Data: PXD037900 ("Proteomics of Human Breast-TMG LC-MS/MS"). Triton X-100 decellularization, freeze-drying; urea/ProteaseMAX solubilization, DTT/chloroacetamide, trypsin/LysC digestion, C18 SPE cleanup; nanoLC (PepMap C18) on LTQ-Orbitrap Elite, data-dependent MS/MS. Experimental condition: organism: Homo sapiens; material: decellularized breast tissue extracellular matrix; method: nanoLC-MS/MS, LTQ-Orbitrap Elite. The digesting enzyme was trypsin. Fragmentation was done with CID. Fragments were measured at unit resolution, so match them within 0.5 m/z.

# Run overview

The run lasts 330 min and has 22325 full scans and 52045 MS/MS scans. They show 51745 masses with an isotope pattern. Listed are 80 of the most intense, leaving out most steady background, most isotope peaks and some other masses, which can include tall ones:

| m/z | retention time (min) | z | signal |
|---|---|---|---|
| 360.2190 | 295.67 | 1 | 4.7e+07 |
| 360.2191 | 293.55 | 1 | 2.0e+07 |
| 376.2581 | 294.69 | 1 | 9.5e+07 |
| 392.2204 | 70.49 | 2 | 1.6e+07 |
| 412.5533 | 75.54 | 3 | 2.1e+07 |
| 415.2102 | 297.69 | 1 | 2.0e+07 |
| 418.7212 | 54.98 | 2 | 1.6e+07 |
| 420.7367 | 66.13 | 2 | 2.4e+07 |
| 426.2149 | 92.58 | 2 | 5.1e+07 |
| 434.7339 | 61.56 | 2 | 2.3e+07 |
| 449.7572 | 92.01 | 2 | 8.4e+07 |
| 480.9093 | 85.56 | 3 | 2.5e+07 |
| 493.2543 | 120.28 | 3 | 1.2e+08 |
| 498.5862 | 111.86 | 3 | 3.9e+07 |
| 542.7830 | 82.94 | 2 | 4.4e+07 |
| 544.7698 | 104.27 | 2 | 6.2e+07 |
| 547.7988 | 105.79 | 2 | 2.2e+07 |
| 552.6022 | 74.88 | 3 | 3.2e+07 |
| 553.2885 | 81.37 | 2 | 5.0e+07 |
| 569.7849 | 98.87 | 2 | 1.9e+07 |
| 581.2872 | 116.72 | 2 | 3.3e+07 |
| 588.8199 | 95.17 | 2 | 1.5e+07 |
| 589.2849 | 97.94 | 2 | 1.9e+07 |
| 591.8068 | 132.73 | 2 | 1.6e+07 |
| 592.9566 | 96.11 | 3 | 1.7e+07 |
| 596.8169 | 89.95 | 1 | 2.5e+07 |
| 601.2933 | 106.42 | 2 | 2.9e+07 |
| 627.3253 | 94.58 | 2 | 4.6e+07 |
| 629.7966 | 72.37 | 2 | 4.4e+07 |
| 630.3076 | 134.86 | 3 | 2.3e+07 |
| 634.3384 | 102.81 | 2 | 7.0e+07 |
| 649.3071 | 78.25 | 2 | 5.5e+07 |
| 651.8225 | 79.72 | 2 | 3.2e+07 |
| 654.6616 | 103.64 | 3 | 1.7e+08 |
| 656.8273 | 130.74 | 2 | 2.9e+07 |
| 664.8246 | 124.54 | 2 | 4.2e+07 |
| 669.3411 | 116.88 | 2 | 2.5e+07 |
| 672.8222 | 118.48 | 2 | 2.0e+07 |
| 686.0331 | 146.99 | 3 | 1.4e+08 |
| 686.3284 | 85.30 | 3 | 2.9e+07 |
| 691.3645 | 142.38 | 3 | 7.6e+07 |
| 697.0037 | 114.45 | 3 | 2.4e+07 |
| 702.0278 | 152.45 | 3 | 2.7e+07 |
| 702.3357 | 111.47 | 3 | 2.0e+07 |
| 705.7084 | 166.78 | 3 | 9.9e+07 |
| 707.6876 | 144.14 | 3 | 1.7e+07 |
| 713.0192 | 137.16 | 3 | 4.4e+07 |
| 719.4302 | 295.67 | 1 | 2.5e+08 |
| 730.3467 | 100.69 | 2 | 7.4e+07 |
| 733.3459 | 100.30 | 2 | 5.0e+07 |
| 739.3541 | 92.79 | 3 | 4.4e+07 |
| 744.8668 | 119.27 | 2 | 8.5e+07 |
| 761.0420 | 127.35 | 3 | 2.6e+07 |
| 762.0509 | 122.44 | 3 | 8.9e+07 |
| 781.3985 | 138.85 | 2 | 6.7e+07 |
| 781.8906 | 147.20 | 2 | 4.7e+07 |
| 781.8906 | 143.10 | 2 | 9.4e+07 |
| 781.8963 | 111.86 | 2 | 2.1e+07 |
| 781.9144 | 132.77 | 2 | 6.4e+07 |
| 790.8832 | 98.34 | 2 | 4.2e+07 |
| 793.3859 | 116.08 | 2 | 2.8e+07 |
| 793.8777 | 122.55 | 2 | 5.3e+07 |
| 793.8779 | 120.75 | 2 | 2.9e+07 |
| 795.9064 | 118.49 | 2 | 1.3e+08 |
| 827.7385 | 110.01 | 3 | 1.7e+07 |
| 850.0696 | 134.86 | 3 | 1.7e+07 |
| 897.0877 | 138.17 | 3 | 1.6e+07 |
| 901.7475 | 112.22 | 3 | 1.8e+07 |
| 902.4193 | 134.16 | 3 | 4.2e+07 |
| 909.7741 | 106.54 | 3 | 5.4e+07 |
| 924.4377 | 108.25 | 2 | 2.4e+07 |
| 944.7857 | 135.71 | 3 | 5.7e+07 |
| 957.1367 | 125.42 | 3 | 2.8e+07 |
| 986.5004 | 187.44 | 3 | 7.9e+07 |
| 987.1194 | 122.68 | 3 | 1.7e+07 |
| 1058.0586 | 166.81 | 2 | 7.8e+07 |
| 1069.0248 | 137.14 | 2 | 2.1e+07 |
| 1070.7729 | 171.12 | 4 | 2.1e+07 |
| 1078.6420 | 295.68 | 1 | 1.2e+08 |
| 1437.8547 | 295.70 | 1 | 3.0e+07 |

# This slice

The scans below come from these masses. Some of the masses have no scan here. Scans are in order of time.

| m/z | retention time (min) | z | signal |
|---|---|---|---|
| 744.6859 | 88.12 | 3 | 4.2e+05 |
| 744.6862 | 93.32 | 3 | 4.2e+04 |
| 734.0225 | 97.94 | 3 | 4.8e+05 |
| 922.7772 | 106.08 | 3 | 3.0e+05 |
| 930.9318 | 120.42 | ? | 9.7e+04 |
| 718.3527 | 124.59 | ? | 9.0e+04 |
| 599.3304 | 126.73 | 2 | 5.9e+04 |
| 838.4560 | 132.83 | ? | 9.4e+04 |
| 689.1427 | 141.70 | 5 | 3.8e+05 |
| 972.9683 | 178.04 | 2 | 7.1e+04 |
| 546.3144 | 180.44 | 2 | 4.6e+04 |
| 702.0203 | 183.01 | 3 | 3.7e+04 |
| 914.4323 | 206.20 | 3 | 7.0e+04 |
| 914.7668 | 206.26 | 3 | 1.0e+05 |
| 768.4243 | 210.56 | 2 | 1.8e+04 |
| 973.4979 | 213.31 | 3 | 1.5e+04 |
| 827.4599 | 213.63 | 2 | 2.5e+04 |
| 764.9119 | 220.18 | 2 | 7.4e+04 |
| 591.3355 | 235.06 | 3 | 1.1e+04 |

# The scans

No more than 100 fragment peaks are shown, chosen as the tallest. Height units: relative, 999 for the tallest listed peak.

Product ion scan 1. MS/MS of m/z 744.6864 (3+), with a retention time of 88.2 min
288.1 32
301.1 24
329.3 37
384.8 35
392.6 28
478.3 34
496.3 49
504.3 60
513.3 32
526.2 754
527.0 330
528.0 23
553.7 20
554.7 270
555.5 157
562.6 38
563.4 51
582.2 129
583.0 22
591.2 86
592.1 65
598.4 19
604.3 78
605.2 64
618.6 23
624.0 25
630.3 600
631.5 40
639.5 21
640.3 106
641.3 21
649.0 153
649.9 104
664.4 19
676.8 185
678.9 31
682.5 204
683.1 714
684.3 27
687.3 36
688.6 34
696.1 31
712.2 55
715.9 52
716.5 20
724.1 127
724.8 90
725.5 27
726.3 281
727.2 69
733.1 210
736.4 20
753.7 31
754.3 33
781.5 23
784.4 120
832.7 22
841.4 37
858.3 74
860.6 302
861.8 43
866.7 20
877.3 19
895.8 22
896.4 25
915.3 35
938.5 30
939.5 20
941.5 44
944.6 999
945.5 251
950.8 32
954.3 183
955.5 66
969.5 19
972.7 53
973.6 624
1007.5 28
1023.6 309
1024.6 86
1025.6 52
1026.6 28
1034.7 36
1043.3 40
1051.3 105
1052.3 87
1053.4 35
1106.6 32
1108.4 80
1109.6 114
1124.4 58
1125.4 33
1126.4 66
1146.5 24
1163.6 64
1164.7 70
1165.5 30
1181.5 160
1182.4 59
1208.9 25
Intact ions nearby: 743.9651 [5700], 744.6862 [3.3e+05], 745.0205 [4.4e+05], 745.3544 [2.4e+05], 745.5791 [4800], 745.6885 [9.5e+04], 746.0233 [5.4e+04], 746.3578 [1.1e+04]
What each peak is: 687.3 (y(7)), 784.4 (y(8)), 841.4 (y(9)), 954.3 (y(10)), 526.2 (y(11)++), 1108.4 (y(12)), 554.7 (y(12)++), 604.3 (y(13)++), 860.6 (y(18)++), 944.6 (y(20)++), 630.3 (y(20)+++), 649.0 (y(21)+++), 1023.6 (y(22)++), 288.1 (b(3)), 726.3 (b(8)), 1181.5 (b(13)), 591.2 (b(13)++), 724.8 (b(16)++), 858.3 (b(19)++), 582.2 (b(13)-H2O++), 727.2 (b(8) iso1), 955.5 (y(10) iso1), 1182.4 (b(13) iso1)
Proposed peptide: GETGPAGRP[Oxidation]GEVGPP[Oxidation]GPP[Oxidation]GP[Oxidation]AGEK
Certainty: toss-up
Competing matches: GETGPAGRP[Oxidation]GEVGPP[Oxidation]GP[Oxidation]P[Oxidation]GPAGEK - long shot
These differ only in where the modification sits.

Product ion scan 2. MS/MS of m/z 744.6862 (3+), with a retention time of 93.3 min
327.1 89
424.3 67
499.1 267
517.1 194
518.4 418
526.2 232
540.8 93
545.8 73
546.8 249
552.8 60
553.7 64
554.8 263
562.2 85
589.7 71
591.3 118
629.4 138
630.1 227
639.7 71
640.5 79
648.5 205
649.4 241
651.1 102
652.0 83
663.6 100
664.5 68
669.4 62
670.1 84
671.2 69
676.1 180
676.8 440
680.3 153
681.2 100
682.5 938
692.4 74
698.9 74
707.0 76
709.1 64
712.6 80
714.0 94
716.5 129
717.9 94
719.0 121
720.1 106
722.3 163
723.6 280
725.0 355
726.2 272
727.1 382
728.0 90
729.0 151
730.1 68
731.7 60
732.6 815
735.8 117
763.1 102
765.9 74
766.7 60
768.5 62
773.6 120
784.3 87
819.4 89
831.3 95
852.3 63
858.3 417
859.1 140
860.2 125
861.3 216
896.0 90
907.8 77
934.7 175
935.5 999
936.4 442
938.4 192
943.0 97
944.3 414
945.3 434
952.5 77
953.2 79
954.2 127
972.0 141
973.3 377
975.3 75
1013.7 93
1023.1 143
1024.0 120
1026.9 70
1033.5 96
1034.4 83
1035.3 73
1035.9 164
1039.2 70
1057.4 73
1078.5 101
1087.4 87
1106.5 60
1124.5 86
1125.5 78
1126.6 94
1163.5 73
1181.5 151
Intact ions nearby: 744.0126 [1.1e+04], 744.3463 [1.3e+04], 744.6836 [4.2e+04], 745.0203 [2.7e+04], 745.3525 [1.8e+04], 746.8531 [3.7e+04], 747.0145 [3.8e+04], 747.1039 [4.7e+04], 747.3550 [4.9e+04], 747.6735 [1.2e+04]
What each peak is: nothing assigned
Proposed peptide: none found

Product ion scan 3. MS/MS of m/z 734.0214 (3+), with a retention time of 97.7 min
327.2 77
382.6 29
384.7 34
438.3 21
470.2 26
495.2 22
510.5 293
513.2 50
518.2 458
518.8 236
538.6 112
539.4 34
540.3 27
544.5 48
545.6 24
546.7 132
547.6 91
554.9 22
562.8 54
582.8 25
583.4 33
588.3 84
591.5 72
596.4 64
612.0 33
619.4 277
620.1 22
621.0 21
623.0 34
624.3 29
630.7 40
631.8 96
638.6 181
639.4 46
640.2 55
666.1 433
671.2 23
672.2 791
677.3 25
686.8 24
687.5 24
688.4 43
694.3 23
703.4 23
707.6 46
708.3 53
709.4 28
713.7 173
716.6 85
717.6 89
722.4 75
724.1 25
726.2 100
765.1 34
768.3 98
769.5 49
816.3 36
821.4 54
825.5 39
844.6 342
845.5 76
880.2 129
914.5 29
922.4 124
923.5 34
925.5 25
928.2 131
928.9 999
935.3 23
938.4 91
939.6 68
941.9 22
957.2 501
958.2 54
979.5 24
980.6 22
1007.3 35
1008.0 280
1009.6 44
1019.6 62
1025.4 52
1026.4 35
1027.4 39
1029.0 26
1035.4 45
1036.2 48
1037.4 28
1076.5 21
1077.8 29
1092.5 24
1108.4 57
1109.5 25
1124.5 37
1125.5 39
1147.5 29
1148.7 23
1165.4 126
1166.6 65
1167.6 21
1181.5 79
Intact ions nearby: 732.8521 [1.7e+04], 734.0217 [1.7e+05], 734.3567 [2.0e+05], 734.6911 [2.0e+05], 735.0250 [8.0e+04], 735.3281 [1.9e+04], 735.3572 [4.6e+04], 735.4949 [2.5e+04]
What each peak is: 671.2 (y(7)), 768.3 (y(8)), 938.4 (y(10)), 1035.4 (y(11)), 518.2 (y(11)++), 1092.5 (y(12)), 546.7 (y(12)++), 844.6 (y(18)++), 928.9 (y(20)++), 619.4 (y(20)+++), 957.2 (y(21)++), 638.6 (y(21)+++), 672.2 (y(22)+++), 513.2 (b(6)), 726.2 (b(8)), 1108.4 (b(12)), 1165.4 (b(13)), 631.8 (b(14)++), 716.6 (b(16)++), 666.1 (y(22)-H2O+++), 880.2 (b(10) or y(19)++), 769.5 (y(8) iso1), 939.6 (y(10) iso1), 1109.5 (b(12) iso1)
Proposed peptide: GETGPAGRPGEVGPP[Oxidation]GPP[Oxidation]GPAGEK
Certainty: toss-up
Competing matches: GETGPAGRP[Oxidation]GEVGPPGPP[Oxidation]GPAGEK - long shot
These differ only in where the modification sits.

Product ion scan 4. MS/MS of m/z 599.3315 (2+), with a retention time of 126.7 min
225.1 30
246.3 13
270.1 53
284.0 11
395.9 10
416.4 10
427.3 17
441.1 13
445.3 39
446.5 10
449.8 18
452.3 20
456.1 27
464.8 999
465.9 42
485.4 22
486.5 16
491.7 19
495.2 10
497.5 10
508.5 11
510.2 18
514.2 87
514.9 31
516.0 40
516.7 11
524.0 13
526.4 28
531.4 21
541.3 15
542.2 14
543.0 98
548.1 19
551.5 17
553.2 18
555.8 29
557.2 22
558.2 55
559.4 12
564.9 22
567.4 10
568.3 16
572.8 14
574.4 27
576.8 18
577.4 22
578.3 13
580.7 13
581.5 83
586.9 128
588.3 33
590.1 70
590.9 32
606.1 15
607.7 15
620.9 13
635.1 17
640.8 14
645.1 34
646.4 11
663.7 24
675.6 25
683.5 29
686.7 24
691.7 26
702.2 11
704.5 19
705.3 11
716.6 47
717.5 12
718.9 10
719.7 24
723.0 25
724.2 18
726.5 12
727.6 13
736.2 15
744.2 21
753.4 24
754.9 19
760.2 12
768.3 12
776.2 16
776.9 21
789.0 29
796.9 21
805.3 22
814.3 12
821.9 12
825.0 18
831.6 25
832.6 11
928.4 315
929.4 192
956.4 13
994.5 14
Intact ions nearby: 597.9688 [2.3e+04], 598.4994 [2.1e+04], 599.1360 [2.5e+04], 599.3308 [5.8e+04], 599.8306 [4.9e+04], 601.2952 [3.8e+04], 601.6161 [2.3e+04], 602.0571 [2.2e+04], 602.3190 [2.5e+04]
What each peak is: 445.3 (y(4)), 558.2 (y(5)), 645.1 (y(6)), 928.4 (y(9)), 464.8 (y(9)++), 514.2 (y(10)++), 543.0 (y(11)++), 270.1 (b(3)), 753.4 (b(8)), 559.4 (y(5) iso1), 929.4 (y(9) iso1)
Proposed peptide: IGVPDASIAQAR
Certainty: near certain

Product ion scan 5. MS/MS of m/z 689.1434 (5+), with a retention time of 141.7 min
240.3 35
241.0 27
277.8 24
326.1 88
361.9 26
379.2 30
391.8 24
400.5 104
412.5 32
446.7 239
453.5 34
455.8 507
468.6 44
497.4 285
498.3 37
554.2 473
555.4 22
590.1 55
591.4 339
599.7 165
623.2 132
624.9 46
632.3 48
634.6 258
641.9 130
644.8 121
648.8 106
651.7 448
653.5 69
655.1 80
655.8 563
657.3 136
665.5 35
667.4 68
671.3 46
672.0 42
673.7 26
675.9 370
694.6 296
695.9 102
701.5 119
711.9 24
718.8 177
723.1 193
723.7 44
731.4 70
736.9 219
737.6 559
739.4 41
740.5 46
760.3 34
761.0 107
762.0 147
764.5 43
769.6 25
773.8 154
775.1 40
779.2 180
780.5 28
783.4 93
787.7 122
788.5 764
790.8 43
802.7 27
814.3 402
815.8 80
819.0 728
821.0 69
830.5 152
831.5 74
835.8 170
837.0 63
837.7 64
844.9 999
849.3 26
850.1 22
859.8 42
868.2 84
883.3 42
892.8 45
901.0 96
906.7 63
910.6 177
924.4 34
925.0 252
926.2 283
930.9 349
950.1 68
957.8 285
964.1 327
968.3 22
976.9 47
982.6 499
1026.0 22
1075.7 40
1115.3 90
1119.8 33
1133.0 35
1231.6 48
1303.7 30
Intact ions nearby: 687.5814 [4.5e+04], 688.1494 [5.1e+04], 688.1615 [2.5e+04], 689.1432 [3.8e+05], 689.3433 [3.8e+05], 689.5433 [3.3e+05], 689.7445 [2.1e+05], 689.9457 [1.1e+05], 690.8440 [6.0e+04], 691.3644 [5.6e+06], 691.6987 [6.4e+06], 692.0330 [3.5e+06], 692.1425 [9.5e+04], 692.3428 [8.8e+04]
What each peak is: nothing assigned
Proposed peptide: no confident match

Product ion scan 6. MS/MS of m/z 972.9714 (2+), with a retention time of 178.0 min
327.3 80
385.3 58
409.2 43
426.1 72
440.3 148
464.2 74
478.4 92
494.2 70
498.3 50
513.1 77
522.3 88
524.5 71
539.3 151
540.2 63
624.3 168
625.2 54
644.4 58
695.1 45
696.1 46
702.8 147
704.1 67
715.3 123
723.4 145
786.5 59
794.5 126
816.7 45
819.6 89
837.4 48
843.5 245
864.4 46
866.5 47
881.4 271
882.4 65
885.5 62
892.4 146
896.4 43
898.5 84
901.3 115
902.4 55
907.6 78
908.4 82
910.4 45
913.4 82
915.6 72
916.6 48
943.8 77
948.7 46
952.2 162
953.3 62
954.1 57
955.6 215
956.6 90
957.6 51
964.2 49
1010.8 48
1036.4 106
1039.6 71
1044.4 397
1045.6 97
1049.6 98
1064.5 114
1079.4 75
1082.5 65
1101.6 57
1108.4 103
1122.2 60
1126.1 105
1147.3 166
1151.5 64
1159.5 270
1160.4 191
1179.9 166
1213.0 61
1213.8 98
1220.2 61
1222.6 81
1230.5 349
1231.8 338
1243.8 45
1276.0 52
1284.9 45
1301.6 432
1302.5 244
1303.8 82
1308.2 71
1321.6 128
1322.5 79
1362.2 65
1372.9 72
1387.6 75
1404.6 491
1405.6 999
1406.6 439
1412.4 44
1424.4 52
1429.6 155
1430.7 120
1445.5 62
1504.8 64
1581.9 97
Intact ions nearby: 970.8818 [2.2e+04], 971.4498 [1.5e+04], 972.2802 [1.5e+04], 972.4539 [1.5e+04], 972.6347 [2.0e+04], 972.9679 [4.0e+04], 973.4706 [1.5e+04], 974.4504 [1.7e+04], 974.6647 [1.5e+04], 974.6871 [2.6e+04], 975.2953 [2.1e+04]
What each peak is: 624.3 (y(5)), 723.4 (y(6)), 794.5 (y(7)), 881.4 (y(8)), 1044.4 (y(9)), 1159.5 (y(10)), 1230.5 (y(11)), 1301.6 (y(12)), 1429.6 (y(13)), 907.6 (y(17)++), 644.4 (b(6)), 715.3 (b(7)), 901.3 (b(9)), 1064.5 (b(10)), 1151.5 (b(11)), 1222.6 (b(12)), 1321.6 (b(13)), 864.4 (y(8)-NH3), 898.5 (y(17)-H2O++), 498.3 (b(5)-H2O), 1504.8 (b(15)-H2O), 1036.4 (a(10)), 625.2 (y(5) iso1), 882.4 (y(8) iso1), 902.4 (b(9) iso1), 1045.6 (y(9) iso1), 1160.4 (y(10) iso1), 1302.5 (y(12) iso1), 1322.5 (b(13) iso1), 1430.7 (y(13) iso1)
Proposed peptide: MPSSLQAADYSAVSNYIK
Certainty: near certain

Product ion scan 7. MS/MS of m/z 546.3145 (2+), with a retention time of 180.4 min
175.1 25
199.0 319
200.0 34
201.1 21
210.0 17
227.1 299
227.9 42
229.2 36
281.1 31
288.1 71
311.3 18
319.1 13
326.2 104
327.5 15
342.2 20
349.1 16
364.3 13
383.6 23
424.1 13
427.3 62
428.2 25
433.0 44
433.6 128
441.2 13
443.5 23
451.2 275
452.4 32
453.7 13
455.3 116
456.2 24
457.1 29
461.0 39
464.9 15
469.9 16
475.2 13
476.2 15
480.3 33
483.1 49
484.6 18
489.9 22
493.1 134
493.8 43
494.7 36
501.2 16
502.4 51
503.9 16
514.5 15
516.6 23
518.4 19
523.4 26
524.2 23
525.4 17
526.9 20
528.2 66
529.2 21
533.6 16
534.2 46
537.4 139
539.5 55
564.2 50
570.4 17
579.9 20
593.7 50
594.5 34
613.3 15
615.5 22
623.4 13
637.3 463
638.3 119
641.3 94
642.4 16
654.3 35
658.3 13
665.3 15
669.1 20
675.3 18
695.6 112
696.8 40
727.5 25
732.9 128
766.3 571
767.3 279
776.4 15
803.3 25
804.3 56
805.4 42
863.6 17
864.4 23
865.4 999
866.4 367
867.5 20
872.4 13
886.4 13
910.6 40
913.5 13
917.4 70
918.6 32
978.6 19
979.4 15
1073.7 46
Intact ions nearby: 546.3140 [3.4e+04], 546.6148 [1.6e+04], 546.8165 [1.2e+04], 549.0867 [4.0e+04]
What each peak is: 175.1 (y(1)), 288.1 (y(2)), 451.2 (y(3)), 637.3 (y(4)), 766.3 (y(5)), 865.4 (y(6)), 433.6 (y(6)++), 227.1 (b(2)), 326.2 (b(3)), 455.3 (b(4)), 641.3 (b(5)), 804.3 (b(6)), 917.4 (b(7)), 199.0 (a(2)), 537.4 (parent-H2O++), 452.4 (y(3) iso1), 456.2 (b(4) iso1), 638.3 (y(4) iso1), 642.4 (b(5) iso1), 767.3 (y(5) iso1), 866.4 (y(6) iso1)
Proposed peptide: LLVEWYLR
Certainty: near certain

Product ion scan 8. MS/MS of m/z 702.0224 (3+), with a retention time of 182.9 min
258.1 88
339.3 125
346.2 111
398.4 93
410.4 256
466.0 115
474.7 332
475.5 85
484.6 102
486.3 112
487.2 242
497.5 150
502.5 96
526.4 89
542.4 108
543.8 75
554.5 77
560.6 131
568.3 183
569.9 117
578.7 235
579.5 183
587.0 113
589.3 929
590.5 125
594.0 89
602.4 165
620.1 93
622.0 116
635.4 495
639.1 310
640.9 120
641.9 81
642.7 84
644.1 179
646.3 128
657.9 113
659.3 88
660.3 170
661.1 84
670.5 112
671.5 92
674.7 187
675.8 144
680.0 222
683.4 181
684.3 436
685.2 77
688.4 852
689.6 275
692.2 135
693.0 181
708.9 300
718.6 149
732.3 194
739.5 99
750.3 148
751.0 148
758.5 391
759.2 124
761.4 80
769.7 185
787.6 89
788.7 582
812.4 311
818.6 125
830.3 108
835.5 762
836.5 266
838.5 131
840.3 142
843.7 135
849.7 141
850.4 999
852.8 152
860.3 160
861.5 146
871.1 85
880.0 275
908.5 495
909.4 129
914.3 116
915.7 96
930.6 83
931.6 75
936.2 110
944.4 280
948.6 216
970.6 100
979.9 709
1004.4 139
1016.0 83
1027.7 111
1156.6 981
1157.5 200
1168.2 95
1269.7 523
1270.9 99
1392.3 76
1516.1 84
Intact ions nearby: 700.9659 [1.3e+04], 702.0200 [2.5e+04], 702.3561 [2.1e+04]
What each peak is: 346.2 (y(4)), 589.3 (y(6)), 688.4 (y(7)), 835.5 (y(8)), 948.6 (y(9)), 474.7 (y(9)++), 1004.4 (y(21)++), 339.3 (b(4)), 410.4 (b(5)), 497.5 (b(6)), 568.3 (b(7)), 1027.7 (b(12)), 1156.6 (b(13)), 1269.7 (b(14)), 635.4 (b(14)++), 708.9 (b(15)++), 758.5 (b(16)++), 880.0 (b(18)++), 908.5 (b(19)++), 979.9 (b(21)++), 930.6 (y(9)-H2O), 569.9 (b(13)-H2O++), 871.1 (b(18)-H2O++), 970.6 (b(21)-H2O++), 590.5 (y(6) iso1), 689.6 (y(7) iso1), 836.5 (y(8) iso1), 1157.5 (b(13) iso1), 1270.9 (b(14) iso1)
Proposed peptide: PGAIASAGSSDLELFVNEGAAK
Certainty: near certain

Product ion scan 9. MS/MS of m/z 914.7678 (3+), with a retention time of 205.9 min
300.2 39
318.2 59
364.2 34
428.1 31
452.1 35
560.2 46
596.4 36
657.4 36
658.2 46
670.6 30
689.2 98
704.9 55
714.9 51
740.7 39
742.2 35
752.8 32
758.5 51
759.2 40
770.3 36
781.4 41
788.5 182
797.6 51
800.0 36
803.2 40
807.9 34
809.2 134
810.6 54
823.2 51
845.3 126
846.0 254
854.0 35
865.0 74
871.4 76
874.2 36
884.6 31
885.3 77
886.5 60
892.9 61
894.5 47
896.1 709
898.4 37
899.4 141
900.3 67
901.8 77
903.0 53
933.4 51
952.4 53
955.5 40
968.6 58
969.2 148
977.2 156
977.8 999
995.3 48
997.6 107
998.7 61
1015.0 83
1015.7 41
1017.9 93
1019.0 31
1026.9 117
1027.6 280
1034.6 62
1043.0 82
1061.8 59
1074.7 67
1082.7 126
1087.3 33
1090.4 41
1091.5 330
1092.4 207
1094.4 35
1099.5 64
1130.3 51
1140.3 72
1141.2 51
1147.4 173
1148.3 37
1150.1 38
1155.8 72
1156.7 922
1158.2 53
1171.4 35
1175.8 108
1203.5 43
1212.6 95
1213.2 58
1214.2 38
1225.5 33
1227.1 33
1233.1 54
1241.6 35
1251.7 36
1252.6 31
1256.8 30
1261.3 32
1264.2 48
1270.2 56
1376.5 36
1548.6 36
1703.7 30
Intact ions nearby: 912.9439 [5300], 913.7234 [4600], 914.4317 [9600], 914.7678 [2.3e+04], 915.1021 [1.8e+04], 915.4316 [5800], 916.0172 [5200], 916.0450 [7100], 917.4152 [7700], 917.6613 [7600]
What each peak is: 657.4 (y(6)), 758.5 (y(7)), 886.5 (y(8)), 1251.7 (y(11)), 845.3 (y(15)++), 896.1 (y(16)++), 977.8 (y(17)++), 1026.9 (y(18)++), 1091.5 (y(19)++), 1212.6 (y(21)++), 809.2 (y(21)+++), 1270.2 (y(22)++), 318.2 (b(3)), 560.2 (b(5)), 689.2 (b(6)), 788.5 (b(7)), 1043.0 (b(18)++), 1099.5 (b(19)++), 1241.6 (b(22)++), 1017.9 (y(18)-H2O++), 1082.7 (y(19)-H2O++), 933.4 (b(8)-H2O), 1175.8 (b(21)-H2O++), 1252.6 (y(11) iso1)
Proposed peptide: DSDIEEVYTPFGHSDYQTIVANIK with an M+1 precursor
Certainty: near certain

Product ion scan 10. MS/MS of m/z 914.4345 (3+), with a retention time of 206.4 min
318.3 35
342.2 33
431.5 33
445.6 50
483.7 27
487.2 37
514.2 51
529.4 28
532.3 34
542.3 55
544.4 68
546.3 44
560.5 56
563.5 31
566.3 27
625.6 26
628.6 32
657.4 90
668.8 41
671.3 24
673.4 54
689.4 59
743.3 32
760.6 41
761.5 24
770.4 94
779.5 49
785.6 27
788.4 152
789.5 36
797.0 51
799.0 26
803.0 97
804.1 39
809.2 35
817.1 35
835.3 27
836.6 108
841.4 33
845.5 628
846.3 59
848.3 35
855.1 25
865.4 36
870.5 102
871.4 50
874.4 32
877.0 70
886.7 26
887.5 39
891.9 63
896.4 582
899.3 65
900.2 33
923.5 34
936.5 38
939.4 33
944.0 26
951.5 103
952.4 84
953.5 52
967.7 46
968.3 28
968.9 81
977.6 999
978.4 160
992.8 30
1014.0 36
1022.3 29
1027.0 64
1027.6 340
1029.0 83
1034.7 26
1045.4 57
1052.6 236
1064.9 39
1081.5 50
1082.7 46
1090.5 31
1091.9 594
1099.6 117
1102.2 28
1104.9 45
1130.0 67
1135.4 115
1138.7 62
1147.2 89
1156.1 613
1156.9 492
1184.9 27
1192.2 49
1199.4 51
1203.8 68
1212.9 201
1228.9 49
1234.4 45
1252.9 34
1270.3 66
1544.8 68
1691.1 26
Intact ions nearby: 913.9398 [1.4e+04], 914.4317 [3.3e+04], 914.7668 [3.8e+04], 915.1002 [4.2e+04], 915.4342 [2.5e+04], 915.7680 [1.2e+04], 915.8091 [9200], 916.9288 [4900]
What each peak is: 544.4 (y(5)), 657.4 (y(6)), 886.7 (y(8)), 797.0 (y(14)++), 845.5 (y(15)++), 896.4 (y(16)++), 977.6 (y(17)++), 1091.9 (y(19)++), 1156.1 (y(20)++), 1212.9 (y(21)++), 1270.3 (y(22)++), 318.3 (b(3)), 689.4 (b(6)), 788.4 (b(7)), 951.5 (b(8)), 1052.6 (b(9)), 1099.6 (b(19)++), 836.6 (y(15)-H2O++), 1147.2 (y(20)-H2O++), 803.0 (y(21)-H2O+++), 542.3 (b(5)-H2O), 671.3 (b(6)-H2O), 770.4 (b(7)-H2O), 870.5 (y(23)-H2O+++ or y(23)-NH3+++), 968.9 (y(17)-H2O++ or y(17)-NH3++)
Proposed peptide: DSDIEEVYTPFGHSDYQTIVANIK
Certainty: near certain

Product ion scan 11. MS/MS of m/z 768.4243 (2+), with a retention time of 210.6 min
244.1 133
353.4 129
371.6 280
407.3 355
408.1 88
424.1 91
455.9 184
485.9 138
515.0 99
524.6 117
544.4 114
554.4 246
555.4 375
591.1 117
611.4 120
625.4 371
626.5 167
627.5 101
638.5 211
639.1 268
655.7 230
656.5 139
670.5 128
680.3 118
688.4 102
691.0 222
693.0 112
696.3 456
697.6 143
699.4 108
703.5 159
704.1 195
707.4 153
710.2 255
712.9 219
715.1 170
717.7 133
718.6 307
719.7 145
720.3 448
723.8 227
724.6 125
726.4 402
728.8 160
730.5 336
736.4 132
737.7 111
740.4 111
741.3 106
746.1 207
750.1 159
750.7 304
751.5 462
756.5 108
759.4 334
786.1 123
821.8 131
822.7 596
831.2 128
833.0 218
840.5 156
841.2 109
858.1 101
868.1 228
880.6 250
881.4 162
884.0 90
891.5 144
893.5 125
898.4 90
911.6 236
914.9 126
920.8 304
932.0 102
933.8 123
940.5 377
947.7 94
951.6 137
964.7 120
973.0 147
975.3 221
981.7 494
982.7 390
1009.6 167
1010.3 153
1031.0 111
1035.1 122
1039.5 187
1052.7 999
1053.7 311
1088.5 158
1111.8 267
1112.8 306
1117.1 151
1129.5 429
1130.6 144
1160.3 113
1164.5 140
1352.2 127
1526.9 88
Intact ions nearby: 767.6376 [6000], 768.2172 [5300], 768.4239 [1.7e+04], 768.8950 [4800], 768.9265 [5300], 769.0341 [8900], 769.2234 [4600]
What each peak is: 244.1 (y(2)), 407.3 (y(3)), 554.4 (y(4)), 625.4 (y(5)), 696.3 (y(6)), 880.6 (y(8)), 981.7 (y(9)), 1052.7 (y(10)), 555.4 (b(6)), 656.5 (b(7)), 840.5 (b(9)), 911.6 (b(10)), 1129.5 (b(12)), 353.4 (b(4)-H2O), 638.5 (b(7)-H2O), 751.5 (b(8)-H2O), 893.5 (b(10)-H2O), 1111.8 (b(12)-H2O), 759.4 (parent-H2O++), 408.1 (y(3) iso1), 626.5 (y(5) iso1), 1053.7 (y(10) iso1), 1130.6 (b(12) iso1)
Proposed peptide: LAEGIATIAAAFYPK
Certainty: near certain

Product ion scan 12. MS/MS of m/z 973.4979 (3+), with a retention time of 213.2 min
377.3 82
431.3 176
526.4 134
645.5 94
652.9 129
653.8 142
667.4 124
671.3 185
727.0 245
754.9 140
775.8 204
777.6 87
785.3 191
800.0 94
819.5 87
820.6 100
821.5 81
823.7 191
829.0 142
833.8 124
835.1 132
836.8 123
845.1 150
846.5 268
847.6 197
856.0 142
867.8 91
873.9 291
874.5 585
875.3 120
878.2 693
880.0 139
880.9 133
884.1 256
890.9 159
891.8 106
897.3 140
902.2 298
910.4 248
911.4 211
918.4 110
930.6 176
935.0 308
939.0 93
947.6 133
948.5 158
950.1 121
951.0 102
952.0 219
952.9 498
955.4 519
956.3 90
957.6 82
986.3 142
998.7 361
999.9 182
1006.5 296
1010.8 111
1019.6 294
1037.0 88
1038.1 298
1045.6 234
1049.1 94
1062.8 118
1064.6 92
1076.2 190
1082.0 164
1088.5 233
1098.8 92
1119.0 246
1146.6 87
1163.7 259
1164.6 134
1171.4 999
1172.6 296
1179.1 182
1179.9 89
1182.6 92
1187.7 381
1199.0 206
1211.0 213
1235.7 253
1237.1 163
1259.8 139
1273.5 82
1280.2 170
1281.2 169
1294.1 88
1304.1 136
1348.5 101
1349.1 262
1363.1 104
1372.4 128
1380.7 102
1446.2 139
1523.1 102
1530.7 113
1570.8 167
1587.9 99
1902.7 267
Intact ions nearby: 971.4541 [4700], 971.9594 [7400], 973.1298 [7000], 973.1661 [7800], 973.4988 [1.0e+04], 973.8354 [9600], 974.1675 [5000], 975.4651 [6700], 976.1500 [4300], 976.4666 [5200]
What each peak is: 846.5 (y(7)), 947.6 (y(8)), 1163.7 (y(10)), 1348.5 (y(12)), 873.9 (y(16)++), 1902.7 (y(17)), 952.0 (y(17)++), 1187.7 (y(21)++), 1237.1 (y(22)++), 1171.4 (b(10)), 785.3 (b(14)++), 878.2 (b(16)++), 986.3 (b(18)++), 1280.2 (b(23)++), 1372.4 (b(25)++), 1037.0 (y(19)++ or b(19)++), 1164.6 (y(10) iso1), 1172.6 (b(10) iso1)
Proposed peptide: TIVMVWDGLRPDSVNATDTPNLYALR with an M+1 precursor
Certainty: very likely

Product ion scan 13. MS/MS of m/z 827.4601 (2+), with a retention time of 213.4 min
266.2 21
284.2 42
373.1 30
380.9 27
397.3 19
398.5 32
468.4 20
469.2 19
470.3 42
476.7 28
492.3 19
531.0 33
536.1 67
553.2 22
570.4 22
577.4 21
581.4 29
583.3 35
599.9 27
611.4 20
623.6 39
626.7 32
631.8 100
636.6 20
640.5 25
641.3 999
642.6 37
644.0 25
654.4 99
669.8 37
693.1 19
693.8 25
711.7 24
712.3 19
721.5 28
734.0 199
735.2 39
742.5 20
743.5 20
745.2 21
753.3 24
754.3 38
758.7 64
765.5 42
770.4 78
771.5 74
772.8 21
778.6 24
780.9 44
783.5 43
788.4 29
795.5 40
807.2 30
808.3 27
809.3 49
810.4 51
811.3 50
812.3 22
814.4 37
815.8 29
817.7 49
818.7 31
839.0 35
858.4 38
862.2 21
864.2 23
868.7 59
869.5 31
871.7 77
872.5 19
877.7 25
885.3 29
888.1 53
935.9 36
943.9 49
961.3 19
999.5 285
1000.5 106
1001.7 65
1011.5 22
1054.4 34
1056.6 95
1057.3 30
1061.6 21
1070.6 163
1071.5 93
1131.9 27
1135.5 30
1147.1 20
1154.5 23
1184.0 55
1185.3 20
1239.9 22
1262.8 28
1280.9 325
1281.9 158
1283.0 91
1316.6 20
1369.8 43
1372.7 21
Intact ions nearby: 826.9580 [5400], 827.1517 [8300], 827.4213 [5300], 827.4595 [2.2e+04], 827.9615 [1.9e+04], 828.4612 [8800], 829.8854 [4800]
What each peak is: 284.2 (y(2)), 397.3 (y(3)), 623.6 (y(5)), 871.7 (y(7)), 999.5 (y(9)), 1070.6 (y(10)), 1280.9 (y(12)), 641.3 (y(12)++), 734.0 (y(13)++), 373.1 (b(3)), 470.3 (b(4)), 583.3 (b(5)), 654.4 (b(6)), 1369.8 (b(13)), 266.2 (y(2)-H2O), 1262.8 (y(12)-H2O), 872.5 (y(7) iso1), 1000.5 (y(9) iso1), 1071.5 (y(10) iso1), 1281.9 (y(12) iso1)
Proposed peptide: DAWPIAGATFILLHK with an M+1 precursor
Certainty: near certain

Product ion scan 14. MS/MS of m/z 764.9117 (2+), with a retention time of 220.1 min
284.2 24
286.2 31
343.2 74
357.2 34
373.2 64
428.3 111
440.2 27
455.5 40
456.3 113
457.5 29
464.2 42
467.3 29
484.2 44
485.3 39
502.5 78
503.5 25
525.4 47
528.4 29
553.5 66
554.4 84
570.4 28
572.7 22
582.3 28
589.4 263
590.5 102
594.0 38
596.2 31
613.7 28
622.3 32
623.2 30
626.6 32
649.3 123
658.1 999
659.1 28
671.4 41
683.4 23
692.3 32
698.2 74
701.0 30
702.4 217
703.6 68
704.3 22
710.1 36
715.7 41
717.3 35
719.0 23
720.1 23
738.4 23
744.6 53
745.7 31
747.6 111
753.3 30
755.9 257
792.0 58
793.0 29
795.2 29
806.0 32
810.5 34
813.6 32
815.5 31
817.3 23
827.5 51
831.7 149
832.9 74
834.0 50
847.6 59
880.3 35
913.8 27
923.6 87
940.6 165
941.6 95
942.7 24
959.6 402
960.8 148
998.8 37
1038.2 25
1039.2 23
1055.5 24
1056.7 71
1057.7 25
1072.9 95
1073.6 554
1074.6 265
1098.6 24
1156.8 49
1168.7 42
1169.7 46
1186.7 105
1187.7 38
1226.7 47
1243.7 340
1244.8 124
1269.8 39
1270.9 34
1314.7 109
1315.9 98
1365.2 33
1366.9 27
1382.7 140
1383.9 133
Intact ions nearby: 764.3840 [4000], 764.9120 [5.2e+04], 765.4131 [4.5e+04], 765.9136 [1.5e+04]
What each peak is: 502.5 (y(4)), 589.4 (y(5)), 702.4 (y(6)), 831.7 (y(7)), 959.6 (y(8)), 1073.6 (y(9)), 1186.7 (y(10)), 1243.7 (y(11)), 1314.7 (y(12)), 658.1 (y(12)++), 286.2 (b(3)), 343.2 (b(4)), 456.3 (b(5)), 570.4 (b(6)), 827.5 (b(8)), 940.6 (b(9)), 1269.8 (b(12)), 1382.7 (b(13)), 813.6 (y(7)-H2O), 1055.5 (y(9)-H2O), 1056.7 (y(9)-NH3), 1168.7 (y(10)-H2O), 1169.7 (y(10)-NH3), 1226.7 (y(11)-NH3), 810.5 (b(8)-NH3), 428.3 (a(5)), 755.9 (parent-H2O++), 503.5 (y(4) iso1), 590.5 (y(5) iso1), 703.6 (y(6) iso1), 832.9 (y(7) iso1), 1057.7 (y(9)-NH3 iso1), 1074.6 (y(9) iso1), 1187.7 (y(10) iso1), 1244.8 (y(11) iso1), 1270.9 (b(12) iso1), 1315.9 (y(12) iso1)
Proposed peptide: DVAGLNQELSELLK
Certainty: near certain

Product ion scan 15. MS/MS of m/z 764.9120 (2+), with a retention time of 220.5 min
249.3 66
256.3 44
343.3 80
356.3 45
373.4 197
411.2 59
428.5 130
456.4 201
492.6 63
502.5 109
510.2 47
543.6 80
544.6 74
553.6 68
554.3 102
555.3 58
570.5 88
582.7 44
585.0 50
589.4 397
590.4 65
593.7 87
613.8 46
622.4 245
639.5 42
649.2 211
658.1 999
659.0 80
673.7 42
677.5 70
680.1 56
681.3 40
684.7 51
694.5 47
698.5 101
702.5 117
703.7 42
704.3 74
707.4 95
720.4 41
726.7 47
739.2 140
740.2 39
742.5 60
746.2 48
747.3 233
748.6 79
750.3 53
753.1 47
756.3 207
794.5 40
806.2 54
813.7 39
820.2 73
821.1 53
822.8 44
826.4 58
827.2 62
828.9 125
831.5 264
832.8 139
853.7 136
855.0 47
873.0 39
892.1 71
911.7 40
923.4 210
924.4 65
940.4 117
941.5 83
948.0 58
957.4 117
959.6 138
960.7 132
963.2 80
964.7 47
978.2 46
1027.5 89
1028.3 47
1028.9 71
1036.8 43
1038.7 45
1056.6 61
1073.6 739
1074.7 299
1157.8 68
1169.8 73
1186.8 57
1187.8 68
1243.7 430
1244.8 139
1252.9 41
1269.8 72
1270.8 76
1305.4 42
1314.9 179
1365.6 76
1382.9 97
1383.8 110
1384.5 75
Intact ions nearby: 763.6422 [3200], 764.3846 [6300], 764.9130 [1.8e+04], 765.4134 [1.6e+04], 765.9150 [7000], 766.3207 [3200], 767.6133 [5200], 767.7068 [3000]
The same precursor as scan 14 and at about the same time. Recurring here: that scan's y(6), y(7), y(8), y(9), y(10), y(11), y(12) and y(12)++.
What each peak is: 373.4 (y(3)), 502.5 (y(4)), 589.4 (y(5)), 702.5 (y(6)), 831.5 (y(7)), 959.6 (y(8)), 1073.6 (y(9)), 1186.8 (y(10)), 1243.7 (y(11)), 622.4 (y(11)++), 1314.9 (y(12)), 658.1 (y(12)++), 707.4 (y(13)++), 343.3 (b(4)), 456.4 (b(5)), 570.5 (b(6)), 940.4 (b(9)), 1027.5 (b(10)), 1269.8 (b(12)), 1382.9 (b(13)), 356.3 (y(3)-NH3), 1056.6 (y(9)-NH3), 681.3 (b(7)-NH3), 923.4 (b(9)-NH3), 698.5 (b(7) or y(13)-H2O++), 756.3 (parent-H2O++), 590.4 (y(5) iso1), 703.7 (y(6) iso1), 924.4 (b(9)-NH3 iso1), 941.5 (b(9) iso1), 1074.7 (y(9) iso1), 1244.8 (y(11) iso1)
Proposed peptide: DVAGLNQELSELLK
Certainty: near certain

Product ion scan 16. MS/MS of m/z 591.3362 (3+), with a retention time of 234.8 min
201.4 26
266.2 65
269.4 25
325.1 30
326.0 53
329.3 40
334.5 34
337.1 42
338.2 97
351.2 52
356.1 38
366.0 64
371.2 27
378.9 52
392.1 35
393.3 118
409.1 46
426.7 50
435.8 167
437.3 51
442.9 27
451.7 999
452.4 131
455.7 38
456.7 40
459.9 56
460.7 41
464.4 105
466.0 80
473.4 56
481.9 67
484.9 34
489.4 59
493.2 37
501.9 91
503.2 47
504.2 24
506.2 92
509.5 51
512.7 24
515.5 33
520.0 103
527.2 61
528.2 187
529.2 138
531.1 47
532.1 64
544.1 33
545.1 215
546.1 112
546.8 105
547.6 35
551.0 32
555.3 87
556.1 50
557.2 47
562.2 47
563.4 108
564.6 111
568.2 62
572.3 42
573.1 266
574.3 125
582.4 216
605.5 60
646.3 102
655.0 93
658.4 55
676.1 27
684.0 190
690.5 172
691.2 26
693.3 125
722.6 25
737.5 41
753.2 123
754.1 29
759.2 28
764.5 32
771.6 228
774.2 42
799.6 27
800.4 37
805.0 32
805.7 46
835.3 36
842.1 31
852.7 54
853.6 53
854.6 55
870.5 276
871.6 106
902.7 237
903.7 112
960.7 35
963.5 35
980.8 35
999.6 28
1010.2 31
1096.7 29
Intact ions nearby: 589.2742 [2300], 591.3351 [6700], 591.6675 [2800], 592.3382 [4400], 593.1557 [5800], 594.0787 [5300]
What each peak is: 393.3 (y(3)), 464.4 (y(4)), 563.4 (y(5)), 902.7 (y(8)), 451.7 (y(8)++), 722.6 (y(13)++), 329.3 (b(3)), 658.4 (b(6)), 771.6 (b(7)), 435.8 (b(8)++), 1096.7 (b(10)), 655.0 (b(12)++), 690.5 (b(13)++), 903.7 (y(8) iso1)
Proposed peptide: QVTTLDIVPELVAFAR
Certainty: very likely

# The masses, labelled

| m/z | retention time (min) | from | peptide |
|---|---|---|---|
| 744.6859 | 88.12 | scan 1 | GETGPAGRP[Oxidation]GEVGPP[Oxidation]GPP[Oxidation]GP[Oxidation]AGEK (uncertain) |
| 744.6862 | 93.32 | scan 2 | no label |
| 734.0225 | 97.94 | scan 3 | GETGPAGRPGEVGPP[Oxidation]GPP[Oxidation]GPAGEK (uncertain) |
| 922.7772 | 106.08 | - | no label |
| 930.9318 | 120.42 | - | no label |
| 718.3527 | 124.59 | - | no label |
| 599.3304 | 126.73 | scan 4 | IGVPDASIAQAR |
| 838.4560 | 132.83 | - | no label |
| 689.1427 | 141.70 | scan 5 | no label |
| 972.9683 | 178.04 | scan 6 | MPSSLQAADYSAVSNYIK |
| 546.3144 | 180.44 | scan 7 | LLVEWYLR |
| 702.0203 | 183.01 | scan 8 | PGAIASAGSSDLELFVNEGAAK |
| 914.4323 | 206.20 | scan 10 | DSDIEEVYTPFGHSDYQTIVANIK |
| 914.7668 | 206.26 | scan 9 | DSDIEEVYTPFGHSDYQTIVANIK with an M+1 precursor |
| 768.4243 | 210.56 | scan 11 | LAEGIATIAAAFYPK |
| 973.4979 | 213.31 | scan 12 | TIVMVWDGLRPDSVNATDTPNLYALR with an M+1 precursor |
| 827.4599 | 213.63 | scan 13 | DAWPIAGATFILLHK with an M+1 precursor |
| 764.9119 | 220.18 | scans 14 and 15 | DVAGLNQELSELLK |
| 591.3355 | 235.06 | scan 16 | QVTTLDIVPELVAFAR |